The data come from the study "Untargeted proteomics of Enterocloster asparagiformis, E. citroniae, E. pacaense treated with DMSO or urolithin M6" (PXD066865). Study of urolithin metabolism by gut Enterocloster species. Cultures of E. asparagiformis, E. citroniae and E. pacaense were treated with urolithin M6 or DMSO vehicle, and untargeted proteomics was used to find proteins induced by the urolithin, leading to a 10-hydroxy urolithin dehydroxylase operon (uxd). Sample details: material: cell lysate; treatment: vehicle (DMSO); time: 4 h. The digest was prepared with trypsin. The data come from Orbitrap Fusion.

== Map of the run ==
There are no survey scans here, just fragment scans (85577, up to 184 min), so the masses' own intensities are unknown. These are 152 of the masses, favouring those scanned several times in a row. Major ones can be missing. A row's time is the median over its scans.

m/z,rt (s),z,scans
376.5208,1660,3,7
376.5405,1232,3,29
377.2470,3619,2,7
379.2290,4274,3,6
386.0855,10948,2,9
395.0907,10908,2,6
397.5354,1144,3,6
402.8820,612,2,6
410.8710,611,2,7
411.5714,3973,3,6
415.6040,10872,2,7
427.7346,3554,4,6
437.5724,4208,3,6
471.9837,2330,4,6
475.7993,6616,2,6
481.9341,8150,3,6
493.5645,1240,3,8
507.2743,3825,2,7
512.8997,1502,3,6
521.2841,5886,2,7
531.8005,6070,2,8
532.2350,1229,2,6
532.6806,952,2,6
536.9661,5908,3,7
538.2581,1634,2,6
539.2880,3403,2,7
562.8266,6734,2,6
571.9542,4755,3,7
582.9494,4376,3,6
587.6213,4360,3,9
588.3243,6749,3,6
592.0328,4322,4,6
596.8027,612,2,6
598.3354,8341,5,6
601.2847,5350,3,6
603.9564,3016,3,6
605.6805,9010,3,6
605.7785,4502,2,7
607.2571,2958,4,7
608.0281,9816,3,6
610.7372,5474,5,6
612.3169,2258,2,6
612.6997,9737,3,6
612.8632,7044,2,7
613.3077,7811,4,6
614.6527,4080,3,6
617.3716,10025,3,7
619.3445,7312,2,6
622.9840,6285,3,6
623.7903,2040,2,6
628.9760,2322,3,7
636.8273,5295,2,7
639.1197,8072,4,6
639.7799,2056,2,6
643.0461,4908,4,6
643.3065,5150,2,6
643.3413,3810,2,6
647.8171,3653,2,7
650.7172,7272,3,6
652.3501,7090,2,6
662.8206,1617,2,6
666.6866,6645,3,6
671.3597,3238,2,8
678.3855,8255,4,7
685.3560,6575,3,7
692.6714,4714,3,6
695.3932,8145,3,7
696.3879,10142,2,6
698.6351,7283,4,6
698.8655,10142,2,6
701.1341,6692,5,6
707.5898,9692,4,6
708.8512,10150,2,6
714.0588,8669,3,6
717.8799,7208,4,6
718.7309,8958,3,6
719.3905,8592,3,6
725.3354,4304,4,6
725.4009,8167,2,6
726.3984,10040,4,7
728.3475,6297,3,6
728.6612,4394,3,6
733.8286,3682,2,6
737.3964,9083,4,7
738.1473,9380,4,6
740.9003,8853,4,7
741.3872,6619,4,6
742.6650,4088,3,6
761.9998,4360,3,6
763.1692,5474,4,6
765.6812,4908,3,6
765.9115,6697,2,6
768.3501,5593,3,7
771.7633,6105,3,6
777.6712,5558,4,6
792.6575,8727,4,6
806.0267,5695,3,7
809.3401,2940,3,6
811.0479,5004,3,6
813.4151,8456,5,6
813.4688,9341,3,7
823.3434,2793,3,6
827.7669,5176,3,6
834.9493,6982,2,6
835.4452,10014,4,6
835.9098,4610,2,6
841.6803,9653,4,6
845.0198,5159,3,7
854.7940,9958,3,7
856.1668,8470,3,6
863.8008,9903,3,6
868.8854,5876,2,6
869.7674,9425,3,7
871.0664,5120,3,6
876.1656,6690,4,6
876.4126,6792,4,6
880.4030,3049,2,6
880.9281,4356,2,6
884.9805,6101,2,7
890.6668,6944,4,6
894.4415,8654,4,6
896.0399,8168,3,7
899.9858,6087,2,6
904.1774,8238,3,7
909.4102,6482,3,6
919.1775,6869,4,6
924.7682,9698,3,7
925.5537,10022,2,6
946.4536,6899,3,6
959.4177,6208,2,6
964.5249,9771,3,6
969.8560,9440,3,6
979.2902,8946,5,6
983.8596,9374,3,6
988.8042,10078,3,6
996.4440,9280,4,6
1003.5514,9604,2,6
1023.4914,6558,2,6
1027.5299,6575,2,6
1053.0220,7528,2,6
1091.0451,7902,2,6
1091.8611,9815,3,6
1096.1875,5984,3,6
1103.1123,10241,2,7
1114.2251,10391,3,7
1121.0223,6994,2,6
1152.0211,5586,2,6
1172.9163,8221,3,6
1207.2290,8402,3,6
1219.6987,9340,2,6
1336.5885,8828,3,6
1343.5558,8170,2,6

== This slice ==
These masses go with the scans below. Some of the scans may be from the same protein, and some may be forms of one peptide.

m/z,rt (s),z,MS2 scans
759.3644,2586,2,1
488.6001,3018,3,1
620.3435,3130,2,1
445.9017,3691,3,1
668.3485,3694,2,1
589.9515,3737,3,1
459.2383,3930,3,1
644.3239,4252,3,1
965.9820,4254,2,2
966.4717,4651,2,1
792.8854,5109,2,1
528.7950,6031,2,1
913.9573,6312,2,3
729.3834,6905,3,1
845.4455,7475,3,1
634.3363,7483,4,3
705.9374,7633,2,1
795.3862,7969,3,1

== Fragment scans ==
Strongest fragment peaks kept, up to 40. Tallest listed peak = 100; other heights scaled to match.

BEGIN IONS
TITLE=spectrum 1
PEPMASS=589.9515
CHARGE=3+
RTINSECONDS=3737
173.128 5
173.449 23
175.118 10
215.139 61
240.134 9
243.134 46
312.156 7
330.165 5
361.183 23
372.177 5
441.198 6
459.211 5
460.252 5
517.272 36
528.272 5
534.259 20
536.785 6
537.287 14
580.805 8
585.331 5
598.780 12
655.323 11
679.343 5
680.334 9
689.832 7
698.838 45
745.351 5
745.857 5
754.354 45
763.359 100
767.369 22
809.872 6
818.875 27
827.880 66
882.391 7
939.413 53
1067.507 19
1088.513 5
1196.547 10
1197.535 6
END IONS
Peak assignments:
mz,ion
175.118,y(1)
361.183,y(3)
460.252,y(4)
517.272,y(5)
680.334,y(6)
767.369,y(7)
882.391,y(8)
939.413,y(9)
1067.507,y(10)
534.259,y(10)++
1196.547,y(11)
598.780,y(11)++
655.323,y(12)++
698.838,y(13)++
763.359,y(14)++
827.880,y(15)++
243.134,b(2)
372.177,b(3)
459.211,b(4)
1088.513,b(10)
689.832,y(13)-H2O++
754.354,y(14)-H2O++
818.875,y(15)-H2O++
441.198,b(4)-H2O
215.139,a(2)
312.156,int(ESL-H2O)
330.165,int(ESL)
Ranked matches:
1. IEESLEKGDSYGVGER - confident, 99%
Protein: Selenium-dependent xanthine dehydrogenase (xdh, A0A3E2VCS1, Enterocloster citroniae)

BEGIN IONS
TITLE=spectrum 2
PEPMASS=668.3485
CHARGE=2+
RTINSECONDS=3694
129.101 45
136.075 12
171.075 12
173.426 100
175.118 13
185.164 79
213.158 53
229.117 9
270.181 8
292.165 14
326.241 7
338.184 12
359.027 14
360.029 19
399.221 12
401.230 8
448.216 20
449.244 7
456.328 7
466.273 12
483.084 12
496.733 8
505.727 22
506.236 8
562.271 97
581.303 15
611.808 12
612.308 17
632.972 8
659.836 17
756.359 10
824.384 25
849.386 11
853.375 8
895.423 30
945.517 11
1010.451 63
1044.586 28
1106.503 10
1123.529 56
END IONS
Peak assignments:
mz,ion
175.118,y(1)
338.184,y(2)
466.273,y(3)
581.303,y(4)
824.384,y(6)
895.423,y(7)
448.216,y(7)++
1010.451,y(8)
505.727,y(8)++
1123.529,y(9)
562.271,y(9)++
611.808,y(10)++
213.158,b(2)
326.241,b(3)
449.244,y(3)-NH3
1106.503,y(9)-NH3
185.164,a(2)
659.836,parent-NH3++
229.117,int(ID)
292.165,int(KY)
399.221,int(VIDA)
136.075,imm. Y
612.308,y(10)++ M+1
Ranked matches:
1. LVIDANEDKYR - confident, 99%
Protein: Glutamate dehydrogenase (CLOSTASPAR_00321, C0CTM3, [Clostridium] asparagiforme)

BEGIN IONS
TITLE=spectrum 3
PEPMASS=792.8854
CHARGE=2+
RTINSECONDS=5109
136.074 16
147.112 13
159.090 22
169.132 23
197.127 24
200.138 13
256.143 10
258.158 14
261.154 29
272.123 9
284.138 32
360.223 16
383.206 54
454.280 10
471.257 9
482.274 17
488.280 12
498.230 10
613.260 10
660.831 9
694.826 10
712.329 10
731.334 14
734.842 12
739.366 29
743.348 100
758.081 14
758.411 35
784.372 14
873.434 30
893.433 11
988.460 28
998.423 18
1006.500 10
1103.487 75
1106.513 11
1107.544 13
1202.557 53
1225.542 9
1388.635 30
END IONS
Peak assignments:
mz,ion
147.112,y(1)
261.154,y(2)
360.223,y(3)
488.280,y(4)
758.411,y(7)
873.434,y(8)
988.460,y(9)
1103.487,y(10)
1202.557,y(11)
1388.635,y(12)
694.826,y(12)++
743.348,y(13)++
197.127,b(2)
383.206,b(3)
482.274,b(4)
712.329,b(6)
998.423,b(9)
1225.542,b(11)
471.257,y(4)-NH3
734.842,y(13)-NH3++
169.132,a(2)
454.280,a(4)
784.372,parent-NH3++
256.143,int(PW-CO)
284.138,int(PW)
498.230,int(PWVD)
613.260,int(PWVDD)
159.090,imm. W
Ranked matches:
1. VPWVDDN(deam)GNVQVNK - confident, 98%
Protein: Glutamate dehydrogenase (CLOSTASPAR_00321, C0CTM3, [Clostridium] asparagiforme)

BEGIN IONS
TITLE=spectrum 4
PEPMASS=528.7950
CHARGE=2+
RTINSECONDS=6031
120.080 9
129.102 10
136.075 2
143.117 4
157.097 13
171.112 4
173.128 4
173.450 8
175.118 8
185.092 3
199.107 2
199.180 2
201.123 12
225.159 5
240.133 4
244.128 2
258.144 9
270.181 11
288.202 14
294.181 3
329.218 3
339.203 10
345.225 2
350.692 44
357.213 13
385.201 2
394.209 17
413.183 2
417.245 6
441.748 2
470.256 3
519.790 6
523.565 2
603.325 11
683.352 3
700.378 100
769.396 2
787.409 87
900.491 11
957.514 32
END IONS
Peak assignments:
mz,ion
175.118,y(1)
288.202,y(2)
417.245,y(3)
603.325,y(4)
700.378,y(5)
350.692,y(5)++
787.409,y(6)
394.209,y(6)++
900.491,y(7)
957.514,y(8)
157.097,b(2)
270.181,b(3)
357.213,b(4)
683.352,y(5)-NH3
385.201,y(6)-H2O++
441.748,y(7)-H2O++
470.256,y(8)-H2O++
339.203,b(4)-H2O
129.102,a(2)
329.218,a(4)
519.790,parent-H2O++
143.117,int(GI-CO)
171.112,int(GI)
173.128,int(IS-CO)
185.092,int(SP)
201.123,int(IS)
240.133,int(GIS-H2O)
258.144,int(GIS)
413.183,int(PWE)
Ranked matches:
1. VGISPWEIR - confident, 99%
Protein: Selenium-dependent xanthine dehydrogenase (xdh, A0A3E2VCS1, Enterocloster citroniae)

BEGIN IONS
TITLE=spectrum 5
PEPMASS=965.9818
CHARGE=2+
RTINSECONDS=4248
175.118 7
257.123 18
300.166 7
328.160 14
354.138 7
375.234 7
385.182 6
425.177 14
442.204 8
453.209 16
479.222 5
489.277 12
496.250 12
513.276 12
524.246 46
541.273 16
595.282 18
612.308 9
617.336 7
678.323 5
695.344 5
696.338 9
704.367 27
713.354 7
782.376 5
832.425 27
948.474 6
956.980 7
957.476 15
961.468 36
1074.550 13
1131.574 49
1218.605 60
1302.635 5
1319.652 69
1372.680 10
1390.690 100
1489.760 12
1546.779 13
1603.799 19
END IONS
Peak assignments:
mz,ion
175.118,y(1)
375.234,y(3)
489.277,y(4)
617.336,y(5)
704.367,y(6)
832.425,y(7)
961.468,y(8)
1074.550,y(9)
1131.574,y(10)
1218.605,y(11)
1319.652,y(12)
1390.690,y(13)
1489.760,y(14)
1546.779,y(15)
1603.799,y(16)
257.123,b(3)
328.160,b(4)
385.182,b(5)
442.204,b(6)
541.273,b(7)
612.308,b(8)
713.354,b(9)
1302.635,y(12)-NH3
1372.680,y(13)-H2O
425.177,b(6)-NH3
524.246,b(7)-NH3
595.282,b(8)-NH3
695.344,b(9)-H2O
782.376,b(10)-H2O
300.166,a(4)
513.276,a(7)
956.980,parent-H2O++
957.476,parent-NH3++
Ranked matches:
1. AANAGGVATSGLEQSQNSLR - confident, 99%
Protein: Glutamate dehydrogenase (CLOSTASPAR_00321, C0CTM3, [Clostridium] asparagiforme)

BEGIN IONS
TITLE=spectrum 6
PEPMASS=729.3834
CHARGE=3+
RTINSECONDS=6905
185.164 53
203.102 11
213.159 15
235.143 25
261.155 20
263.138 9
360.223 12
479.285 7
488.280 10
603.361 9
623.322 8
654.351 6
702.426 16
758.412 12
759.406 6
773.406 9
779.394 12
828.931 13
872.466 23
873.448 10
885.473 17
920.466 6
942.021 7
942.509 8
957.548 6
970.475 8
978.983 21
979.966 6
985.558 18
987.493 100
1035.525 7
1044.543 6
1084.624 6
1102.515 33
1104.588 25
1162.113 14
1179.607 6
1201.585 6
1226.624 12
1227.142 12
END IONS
Compared with scan 3, the neutral mass is about 601.37 Da heavier. Shared peaks include scan 3's y(2), y(3), y(4) and y(7).
Peak assignments:
mz,ion
261.155,y(2)
360.223,y(3)
488.280,y(4)
758.412,y(7)
1102.515,y(10)
1201.585,y(11)
213.159,b(2)
603.361,b(5)
702.426,b(6)
985.558,b(8)
1084.624,b(9)
978.983,y(17)-NH3++
1035.525,y(18)-NH3++
185.164,a(2)
Ranked matches:
1. VISFRVPWVDDNGNVQVNK - confident, 99%
Protein: Glutamate dehydrogenase (CLOSTASPAR_00321, C0CTM3, [Clostridium] asparagiforme)

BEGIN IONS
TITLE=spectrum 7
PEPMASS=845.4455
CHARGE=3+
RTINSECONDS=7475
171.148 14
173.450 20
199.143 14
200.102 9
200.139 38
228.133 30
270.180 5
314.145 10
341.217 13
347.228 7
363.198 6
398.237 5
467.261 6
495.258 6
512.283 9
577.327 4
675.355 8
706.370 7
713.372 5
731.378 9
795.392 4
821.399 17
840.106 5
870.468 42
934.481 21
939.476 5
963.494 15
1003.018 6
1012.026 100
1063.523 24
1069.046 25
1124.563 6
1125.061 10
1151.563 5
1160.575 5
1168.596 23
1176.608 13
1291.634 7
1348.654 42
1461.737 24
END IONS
Peak assignments:
mz,ion
347.228,y(3)
870.468,y(15)++
963.494,y(17)++
1012.026,y(18)++
1069.046,y(19)++
1168.596,y(21)++
199.143,b(2)
270.180,b(3)
398.237,b(4)
512.283,b(5)
795.392,b(8)
1003.018,y(18)-H2O++
1124.563,y(20)-NH3++
495.258,b(5)-NH3
171.148,a(2)
200.102,int(AQ)
314.145,int(AQN)
1125.061,y(20)-NH3++ M+1
Ranked matches:
1. VVAQNPGEPEFHQAVKEVLDSLK - fairly confident, 90%
Protein: Glutamate dehydrogenase (CLOSTASPAR_00321, C0CTM3, [Clostridium] asparagiforme)

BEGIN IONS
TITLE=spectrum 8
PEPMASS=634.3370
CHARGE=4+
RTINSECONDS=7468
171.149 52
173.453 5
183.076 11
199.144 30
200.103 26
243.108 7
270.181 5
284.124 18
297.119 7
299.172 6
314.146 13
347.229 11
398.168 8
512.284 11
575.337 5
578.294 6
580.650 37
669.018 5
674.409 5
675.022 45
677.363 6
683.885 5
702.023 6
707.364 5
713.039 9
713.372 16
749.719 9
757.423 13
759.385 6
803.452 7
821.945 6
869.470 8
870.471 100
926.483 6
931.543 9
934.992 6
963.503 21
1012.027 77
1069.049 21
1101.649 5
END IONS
Same neutral mass as scan 7, in a different charge state and at about the same time. The peaks in common include scan 7's b(2), b(3), b(5), y(3), y(15)++, y(17)++, y(18)++ and y(19)++.
Peak assignments:
mz,ion
347.229,y(3)
575.337,y(5)
674.409,y(6)
803.452,y(7)
931.543,y(8)
1101.649,y(10)
683.885,y(12)++
757.423,y(13)++
821.945,y(14)++
870.471,y(15)++
580.650,y(15)+++
934.992,y(16)++
963.503,y(17)++
1012.027,y(18)++
675.022,y(18)+++
1069.049,y(19)++
713.039,y(19)+++
199.144,b(2)
270.181,b(3)
512.284,b(5)
926.483,y(16)-NH3++
171.149,a(2)
200.103,int(AQ)
243.108,int(QN)
284.124,int(PGE)
299.172,int(VAQ)
314.146,int(AQN)
398.168,int(NPGE)
713.372,y(19)+++ M+1
Ranked matches:
1. VVAQNPGEPEFHQAVKEVLDSLK - confident, 99%
Protein: Glutamate dehydrogenase (CLOSTASPAR_00321, C0CTM3, [Clostridium] asparagiforme)

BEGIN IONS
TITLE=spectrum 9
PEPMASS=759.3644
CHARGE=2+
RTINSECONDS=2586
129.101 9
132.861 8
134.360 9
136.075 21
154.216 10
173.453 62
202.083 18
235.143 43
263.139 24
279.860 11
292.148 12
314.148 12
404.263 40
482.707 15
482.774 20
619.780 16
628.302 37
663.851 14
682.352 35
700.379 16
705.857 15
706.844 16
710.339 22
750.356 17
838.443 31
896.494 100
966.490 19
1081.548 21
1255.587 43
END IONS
Peak assignments:
mz,ion
404.263,y(3)
682.352,y(5)
838.443,y(7)
966.490,y(8)
1081.548,y(9)
1255.587,y(11)
628.302,y(11)++
263.139,b(2)
129.101,y(1)-H2O
619.780,y(11)-NH3++
235.143,a(2)
750.356,parent-H2O++
136.075,imm. Y
Ranked matches:
1. VYSSDQGVYDTRK - confident, 99%
Protein: Selenium-dependent xanthine dehydrogenase (xdh, A0A3E2VCS1, Enterocloster citroniae)

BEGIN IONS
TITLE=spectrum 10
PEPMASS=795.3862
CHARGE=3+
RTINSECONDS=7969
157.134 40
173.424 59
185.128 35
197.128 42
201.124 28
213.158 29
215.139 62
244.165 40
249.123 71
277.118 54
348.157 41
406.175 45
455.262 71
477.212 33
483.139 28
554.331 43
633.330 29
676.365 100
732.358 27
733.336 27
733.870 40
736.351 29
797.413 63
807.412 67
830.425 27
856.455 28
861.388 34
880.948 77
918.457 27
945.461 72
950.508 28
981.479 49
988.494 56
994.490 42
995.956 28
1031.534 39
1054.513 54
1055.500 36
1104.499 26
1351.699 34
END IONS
Peak assignments:
mz,ion
244.165,y(2)
455.262,y(4)
554.331,y(5)
797.413,y(8)
1351.699,y(13)
676.365,y(13)++
733.870,y(14)++
807.412,y(15)++
880.948,y(16)++
945.461,y(17)++
1054.513,y(19)++
277.118,b(2)
406.175,b(3)-H2O
477.212,b(4)-H2O
249.123,a(2)
197.128,int(VP)
348.157,int(FAE)
Ranked matches:
1. EFFAEFFDPTDKLGADVPNPK - confident, 99%
Protein: Selenium-dependent xanthine dehydrogenase (xdh, A0A3E2VCS1, Enterocloster citroniae)

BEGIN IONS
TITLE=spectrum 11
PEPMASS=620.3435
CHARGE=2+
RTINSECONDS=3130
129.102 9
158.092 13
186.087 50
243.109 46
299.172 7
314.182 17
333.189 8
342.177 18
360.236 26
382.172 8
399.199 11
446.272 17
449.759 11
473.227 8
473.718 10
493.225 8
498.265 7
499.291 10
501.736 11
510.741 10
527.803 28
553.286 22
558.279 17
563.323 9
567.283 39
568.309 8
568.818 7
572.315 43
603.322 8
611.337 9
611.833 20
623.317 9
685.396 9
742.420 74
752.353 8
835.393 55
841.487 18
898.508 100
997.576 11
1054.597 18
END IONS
Peak assignments:
mz,ion
360.236,y(3)
572.315,y(5)
685.396,y(6)
742.420,y(7)
841.487,y(8)
898.508,y(9)
449.759,y(9)++
997.576,y(10)
499.291,y(10)++
1054.597,y(11)
527.803,y(11)++
563.323,y(12)++
186.087,b(2)
243.109,b(3)
342.177,b(4)
399.199,b(5)
498.265,b(6)
382.172,b(5)-NH3
158.092,a(2)
314.182,a(4)
611.337,parent-H2O++
611.833,parent-NH3++
Ranked matches:
1. NAGVGVGLPDKGR - confident, 99%
Protein: Selenium-dependent xanthine dehydrogenase (xdh, A0A3E2VCS1, Enterocloster citroniae)

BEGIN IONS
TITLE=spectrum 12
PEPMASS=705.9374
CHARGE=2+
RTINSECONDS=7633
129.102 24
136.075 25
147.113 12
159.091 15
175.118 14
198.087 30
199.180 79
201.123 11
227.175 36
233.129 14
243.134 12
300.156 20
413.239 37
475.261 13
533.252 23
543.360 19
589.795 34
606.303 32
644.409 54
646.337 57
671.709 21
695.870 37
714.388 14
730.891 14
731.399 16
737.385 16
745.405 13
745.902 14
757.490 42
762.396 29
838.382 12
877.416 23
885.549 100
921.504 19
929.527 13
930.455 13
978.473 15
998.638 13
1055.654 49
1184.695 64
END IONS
Peak assignments:
mz,ion
175.118,y(1)
543.360,y(5)
644.409,y(6)
757.490,y(7)
885.549,y(8)
998.638,y(9)
1055.654,y(10)
1184.695,y(11)
227.175,b(2)
413.239,b(4)
199.180,a(2)
243.134,int(IE)
300.156,int(IEG)
Ranked matches:
1. IIEGIQLTAAILR - confident, 99%
Protein: Selenium-dependent xanthine dehydrogenase (xdh, A0A3E2VCS1, Enterocloster citroniae)

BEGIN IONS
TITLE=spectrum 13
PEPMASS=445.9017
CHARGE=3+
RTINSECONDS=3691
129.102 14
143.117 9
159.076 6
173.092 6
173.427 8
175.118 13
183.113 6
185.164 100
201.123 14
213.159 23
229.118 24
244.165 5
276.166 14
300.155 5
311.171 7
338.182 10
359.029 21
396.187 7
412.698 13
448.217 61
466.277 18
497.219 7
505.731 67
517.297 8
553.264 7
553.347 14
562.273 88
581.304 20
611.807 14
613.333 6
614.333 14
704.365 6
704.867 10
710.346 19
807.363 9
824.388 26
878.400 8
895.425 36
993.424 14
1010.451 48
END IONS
Same neutral mass as scan 2, in a different charge state and at about the same time. Recurring here: scan 2's y(4), y(6), y(7), y(7)++, y(8), y(8)++, y(9)++ and y(10)++.
Peak assignments:
mz,ion
175.118,y(1)
338.182,y(2)
466.277,y(3)
581.304,y(4)
710.346,y(5)
824.388,y(6)
412.698,y(6)++
895.425,y(7)
448.217,y(7)++
1010.451,y(8)
505.731,y(8)++
562.273,y(9)++
611.807,y(10)++
213.159,b(2)
807.363,y(6)-NH3
878.400,y(7)-NH3
993.424,y(8)-NH3
497.219,y(8)-NH3++
553.264,y(9)-H2O++
185.164,a(2)
201.123,int(ID-CO)
229.118,int(ID)
300.155,int(IDA)
Ranked matches:
1. LVIDANEDKYR - confident, 99%
Protein: Glutamate dehydrogenase (CLOSTASPAR_00321, C0CTM3, [Clostridium] asparagiforme)

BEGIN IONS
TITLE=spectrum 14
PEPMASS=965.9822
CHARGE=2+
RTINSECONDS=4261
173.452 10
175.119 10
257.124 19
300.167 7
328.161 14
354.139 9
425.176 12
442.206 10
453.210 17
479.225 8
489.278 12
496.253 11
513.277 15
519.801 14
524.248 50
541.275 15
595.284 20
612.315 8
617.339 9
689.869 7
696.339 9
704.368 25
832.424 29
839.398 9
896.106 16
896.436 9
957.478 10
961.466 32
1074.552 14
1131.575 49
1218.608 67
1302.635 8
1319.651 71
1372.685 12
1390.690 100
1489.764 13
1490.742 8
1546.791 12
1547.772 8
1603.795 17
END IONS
Same precursor as scan 5 and at about the same time. Recurring here: that scan's y(9), y(10), y(11), y(12), y(13), y(14), y(15) and y(16).
Peak assignments:
mz,ion
175.119,y(1)
489.278,y(4)
617.339,y(5)
704.368,y(6)
832.424,y(7)
961.466,y(8)
1074.552,y(9)
1131.575,y(10)
1218.608,y(11)
1319.651,y(12)
1390.690,y(13)
1489.764,y(14)
1546.791,y(15)
1603.795,y(16)
257.124,b(3)
328.161,b(4)
442.206,b(6)
541.275,b(7)
612.315,b(8)
1302.635,y(12)-NH3
1372.685,y(13)-H2O
425.176,b(6)-NH3
524.248,b(7)-NH3
595.284,b(8)-NH3
696.339,b(9)-NH3
839.398,b(11)-H2O
300.167,a(4)
513.277,a(7)
957.478,parent-NH3++
Ranked matches:
1. AANAGGVATSGLEQSQNSLR - confident, 99%
Protein: Glutamate dehydrogenase (CLOSTASPAR_00321, C0CTM3, [Clostridium] asparagiforme)

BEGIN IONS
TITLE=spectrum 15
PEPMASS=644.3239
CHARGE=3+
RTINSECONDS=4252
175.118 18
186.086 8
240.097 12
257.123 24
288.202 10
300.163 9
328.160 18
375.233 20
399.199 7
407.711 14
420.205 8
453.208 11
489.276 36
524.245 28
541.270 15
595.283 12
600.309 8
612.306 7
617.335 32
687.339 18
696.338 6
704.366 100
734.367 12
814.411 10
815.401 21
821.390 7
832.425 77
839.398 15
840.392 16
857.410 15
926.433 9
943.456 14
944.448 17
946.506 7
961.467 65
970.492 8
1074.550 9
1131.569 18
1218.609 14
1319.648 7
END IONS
Same neutral mass as scan 14, in a different charge state and at about the same time. Shared peaks include that scan's y(5), y(6), y(7), y(8), y(9), y(10), y(11) and y(12).
Peak assignments:
mz,ion
175.118,y(1)
288.202,y(2)
375.233,y(3)
489.276,y(4)
617.335,y(5)
704.366,y(6)
832.425,y(7)
961.467,y(8)
1074.550,y(9)
1131.569,y(10)
1218.609,y(11)
1319.648,y(12)
257.123,b(3)
328.160,b(4)
541.270,b(7)
612.306,b(8)
857.410,b(11)
970.492,b(12)
600.309,y(5)-NH3
300.163,y(5)-H2O++
687.339,y(6)-NH3
814.411,y(7)-H2O
815.401,y(7)-NH3
407.711,y(7)-H2O++
943.456,y(8)-H2O
944.448,y(8)-NH3
240.097,b(3)-NH3
524.245,b(7)-NH3
595.283,b(8)-NH3
839.398,b(11)-H2O
186.086,int(AN)
Ranked matches:
1. AANAGGVATSGLEQSQNSLR - confident, 99%
Protein: Glutamate dehydrogenase (CLOSTASPAR_00321, C0CTM3, [Clostridium] asparagiforme)

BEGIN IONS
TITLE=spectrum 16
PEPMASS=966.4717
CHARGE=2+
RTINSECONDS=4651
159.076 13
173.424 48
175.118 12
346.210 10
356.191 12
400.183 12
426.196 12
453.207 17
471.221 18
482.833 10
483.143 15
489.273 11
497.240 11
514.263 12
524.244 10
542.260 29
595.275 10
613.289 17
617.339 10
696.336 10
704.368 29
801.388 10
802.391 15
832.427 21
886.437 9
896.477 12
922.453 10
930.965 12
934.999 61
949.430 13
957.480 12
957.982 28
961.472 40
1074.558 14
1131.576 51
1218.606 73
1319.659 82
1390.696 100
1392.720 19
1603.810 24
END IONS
Relative to scan 15, the neutral mass is about 0.98 Da heavier. The peaks in common include scan 15's y(5), y(6), y(7), y(8), y(9), y(10), y(11) and y(12). Moved by the same mass: that scan's b(7) to 542.260, b(8) to 613.289.
Peak assignments:
mz,ion
175.118,y(1)
489.273,y(4)
617.339,y(5)
704.368,y(6)
832.427,y(7)
961.472,y(8)
1074.558,y(9)
1131.576,y(10)
1218.606,y(11)
1319.659,y(12)
1390.696,y(13)
1603.810,y(16)
802.391,y(16)++
930.965,y(19)++
542.260,b(7)
613.289,b(8)
801.388,b(10)
886.437,y(18)-H2O++
922.453,y(19)-NH3++
524.244,b(7)-H2O
595.275,b(8)-H2O
696.336,b(9)-H2O
514.263,a(7)
957.480,parent-H2O++
Ranked matches:
1. AAN(deam)AGGVATSGLEQSQNSLR - fairly confident, 95%
Protein: Glutamate dehydrogenase (CLOSTASPAR_00321, C0CTM3, [Clostridium] asparagiforme)

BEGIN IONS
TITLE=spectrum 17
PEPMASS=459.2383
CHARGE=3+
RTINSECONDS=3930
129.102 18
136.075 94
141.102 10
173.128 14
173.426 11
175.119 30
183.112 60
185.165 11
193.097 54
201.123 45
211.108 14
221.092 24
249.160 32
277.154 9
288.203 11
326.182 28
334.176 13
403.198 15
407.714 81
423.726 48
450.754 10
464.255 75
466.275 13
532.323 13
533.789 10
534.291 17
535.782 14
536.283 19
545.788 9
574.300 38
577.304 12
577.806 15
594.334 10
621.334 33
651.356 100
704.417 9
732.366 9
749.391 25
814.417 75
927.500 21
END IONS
Peak assignments:
mz,ion
175.119,y(1)
466.275,y(3)
594.334,y(4)
651.356,y(5)
326.182,y(5)++
814.417,y(6)
407.714,y(6)++
927.500,y(7)
464.255,y(7)++
545.788,y(8)++
574.300,y(9)++
577.304,y(4)-NH3
211.108,b(2)-H2O
201.123,a(2)
193.097,int(GY-CO)
221.092,int(GY)
249.160,int(YL-CO)
277.154,int(YL)
334.176,int(GYL)
136.075,imm. Y
Ranked matches:
1. EVGYLYGQYKR - confident, 99%
Protein: Glutamate dehydrogenase (CLOSTASPAR_00321, C0CTM3, [Clostridium] asparagiforme)

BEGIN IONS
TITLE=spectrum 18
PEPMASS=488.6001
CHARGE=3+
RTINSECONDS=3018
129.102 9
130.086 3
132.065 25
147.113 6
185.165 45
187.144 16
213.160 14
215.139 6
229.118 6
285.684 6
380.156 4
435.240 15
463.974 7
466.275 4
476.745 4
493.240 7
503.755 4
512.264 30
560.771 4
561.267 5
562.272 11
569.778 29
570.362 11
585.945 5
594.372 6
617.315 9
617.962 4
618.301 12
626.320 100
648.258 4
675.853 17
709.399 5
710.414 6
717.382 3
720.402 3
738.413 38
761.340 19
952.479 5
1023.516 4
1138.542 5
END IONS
Against scan 13, the neutral mass is about 128.10 Da heavier. Shared peaks include scan 13's b(2). Shifted by that mass, divided by the ion's charge: scan 13's y(2) to 466.275 (y(3) here), y(3) to 594.372 (y(4) here), y(4) to 709.399 (y(5) here), y(6) to 952.479 (y(7) here), y(6)++ to 476.745 (y(7)++ here).
Peak assignments:
mz,ion
147.113,y(1)
466.275,y(3)
594.372,y(4)
709.399,y(5)
952.479,y(7)
476.745,y(7)++
1023.516,y(8)
512.264,y(8)++
1138.542,y(9)
569.778,y(9)++
626.320,y(10)++
675.853,y(11)++
213.160,b(2)
129.102,y(1)-H2O
130.086,y(1)-NH3
503.755,y(8)-NH3++
560.771,y(9)-H2O++
561.267,y(9)-NH3++
617.315,y(10)-H2O++
185.165,a(2)
229.118,int(ID)
Ranked matches:
1. LVIDANEDKYRK - confident, 99%
Protein: Glutamate dehydrogenase (CLOSTASPAR_00321, C0CTM3, [Clostridium] asparagiforme)

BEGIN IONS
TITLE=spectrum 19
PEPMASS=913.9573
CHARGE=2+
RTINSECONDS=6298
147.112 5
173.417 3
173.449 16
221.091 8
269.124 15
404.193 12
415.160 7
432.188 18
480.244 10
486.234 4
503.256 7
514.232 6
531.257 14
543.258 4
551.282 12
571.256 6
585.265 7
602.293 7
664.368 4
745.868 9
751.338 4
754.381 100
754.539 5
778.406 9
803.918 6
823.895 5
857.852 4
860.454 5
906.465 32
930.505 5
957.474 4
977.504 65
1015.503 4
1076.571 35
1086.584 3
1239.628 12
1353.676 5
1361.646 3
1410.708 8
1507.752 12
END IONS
Peak assignments:
mz,ion
147.112,y(1)
480.244,y(4)
551.282,y(5)
664.368,y(6)
778.406,y(7)
906.465,y(9)
977.504,y(10)
1076.571,y(11)
1239.628,y(12)
1353.676,y(13)
1410.708,y(14)
1507.752,y(15)
754.381,y(15)++
803.918,y(16)++
221.091,b(2)
751.338,b(7)
745.868,y(15)-NH3++
571.256,b(6)-NH3
269.124,int(PGN)
432.188,int(PGNY)
531.257,int(PGNYV)
602.293,int(PGNYVA)
Ranked matches:
1. YGVPGNYVAGANIAGFEK - confident, 99%
Protein: Glutamate dehydrogenase (CLOSTASPAR_00321, C0CTM3, [Clostridium] asparagiforme)

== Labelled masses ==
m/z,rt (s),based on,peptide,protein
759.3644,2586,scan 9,VYSSDQGVYDTRK,xdh
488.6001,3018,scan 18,LVIDANEDKYRK,Glutamate dehydrogenase (C0CTM3)
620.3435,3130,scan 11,NAGVGVGLPDKGR,xdh
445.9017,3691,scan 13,LVIDANEDKYR,Glutamate dehydrogenase (C0CTM3)
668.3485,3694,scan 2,LVIDANEDKYR,Glutamate dehydrogenase (C0CTM3)
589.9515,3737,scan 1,IEESLEKGDSYGVGER,xdh
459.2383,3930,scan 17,EVGYLYGQYKR,Glutamate dehydrogenase (C0CTM3)
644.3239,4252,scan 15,AANAGGVATSGLEQSQNSLR,Glutamate dehydrogenase (C0CTM3)
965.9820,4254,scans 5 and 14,AANAGGVATSGLEQSQNSLR,Glutamate dehydrogenase (C0CTM3)
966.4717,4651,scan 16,AAN(deam)AGGVATSGLEQSQNSLR,Glutamate dehydrogenase (C0CTM3)
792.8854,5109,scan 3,VPWVDDN(deam)GNVQVNK,Glutamate dehydrogenase (C0CTM3)
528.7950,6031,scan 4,VGISPWEIR,xdh
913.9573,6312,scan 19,YGVPGNYVAGANIAGFEK,Glutamate dehydrogenase (C0CTM3)
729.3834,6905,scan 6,VISFRVPWVDDNGNVQVNK,Glutamate dehydrogenase (C0CTM3)
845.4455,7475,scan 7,VVAQNPGEPEFHQAVKEVLDSLK,Glutamate dehydrogenase (C0CTM3)
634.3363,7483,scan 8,VVAQNPGEPEFHQAVKEVLDSLK,Glutamate dehydrogenase (C0CTM3)
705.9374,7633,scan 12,IIEGIQLTAAILR,xdh
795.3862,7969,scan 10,EFFAEFFDPTDKLGADVPNPK,xdh

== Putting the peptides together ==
- Scans 1, 4, 9, 10, 11 and 12: 6 peptides of Selenium-dependent xanthine dehydrogenase (xdh, A0A3E2VCS1, Enterocloster citroniae). These scans cover residues 140-152, 157-172, 364-376, 534-542, 591-603 and 699-719 of its 860 residues.
- Scans 2, 3, 5, 6, 7, 8, 13, 14, 15, 16, 17, 18 and 19: 8 peptides of Glutamate dehydrogenase (CLOSTASPAR_00321, C0CTM3, [Clostridium] asparagiforme). These scans cover residues 11-45, 58-76, 173-183, 367-386 and 416-433 of its 444 residues.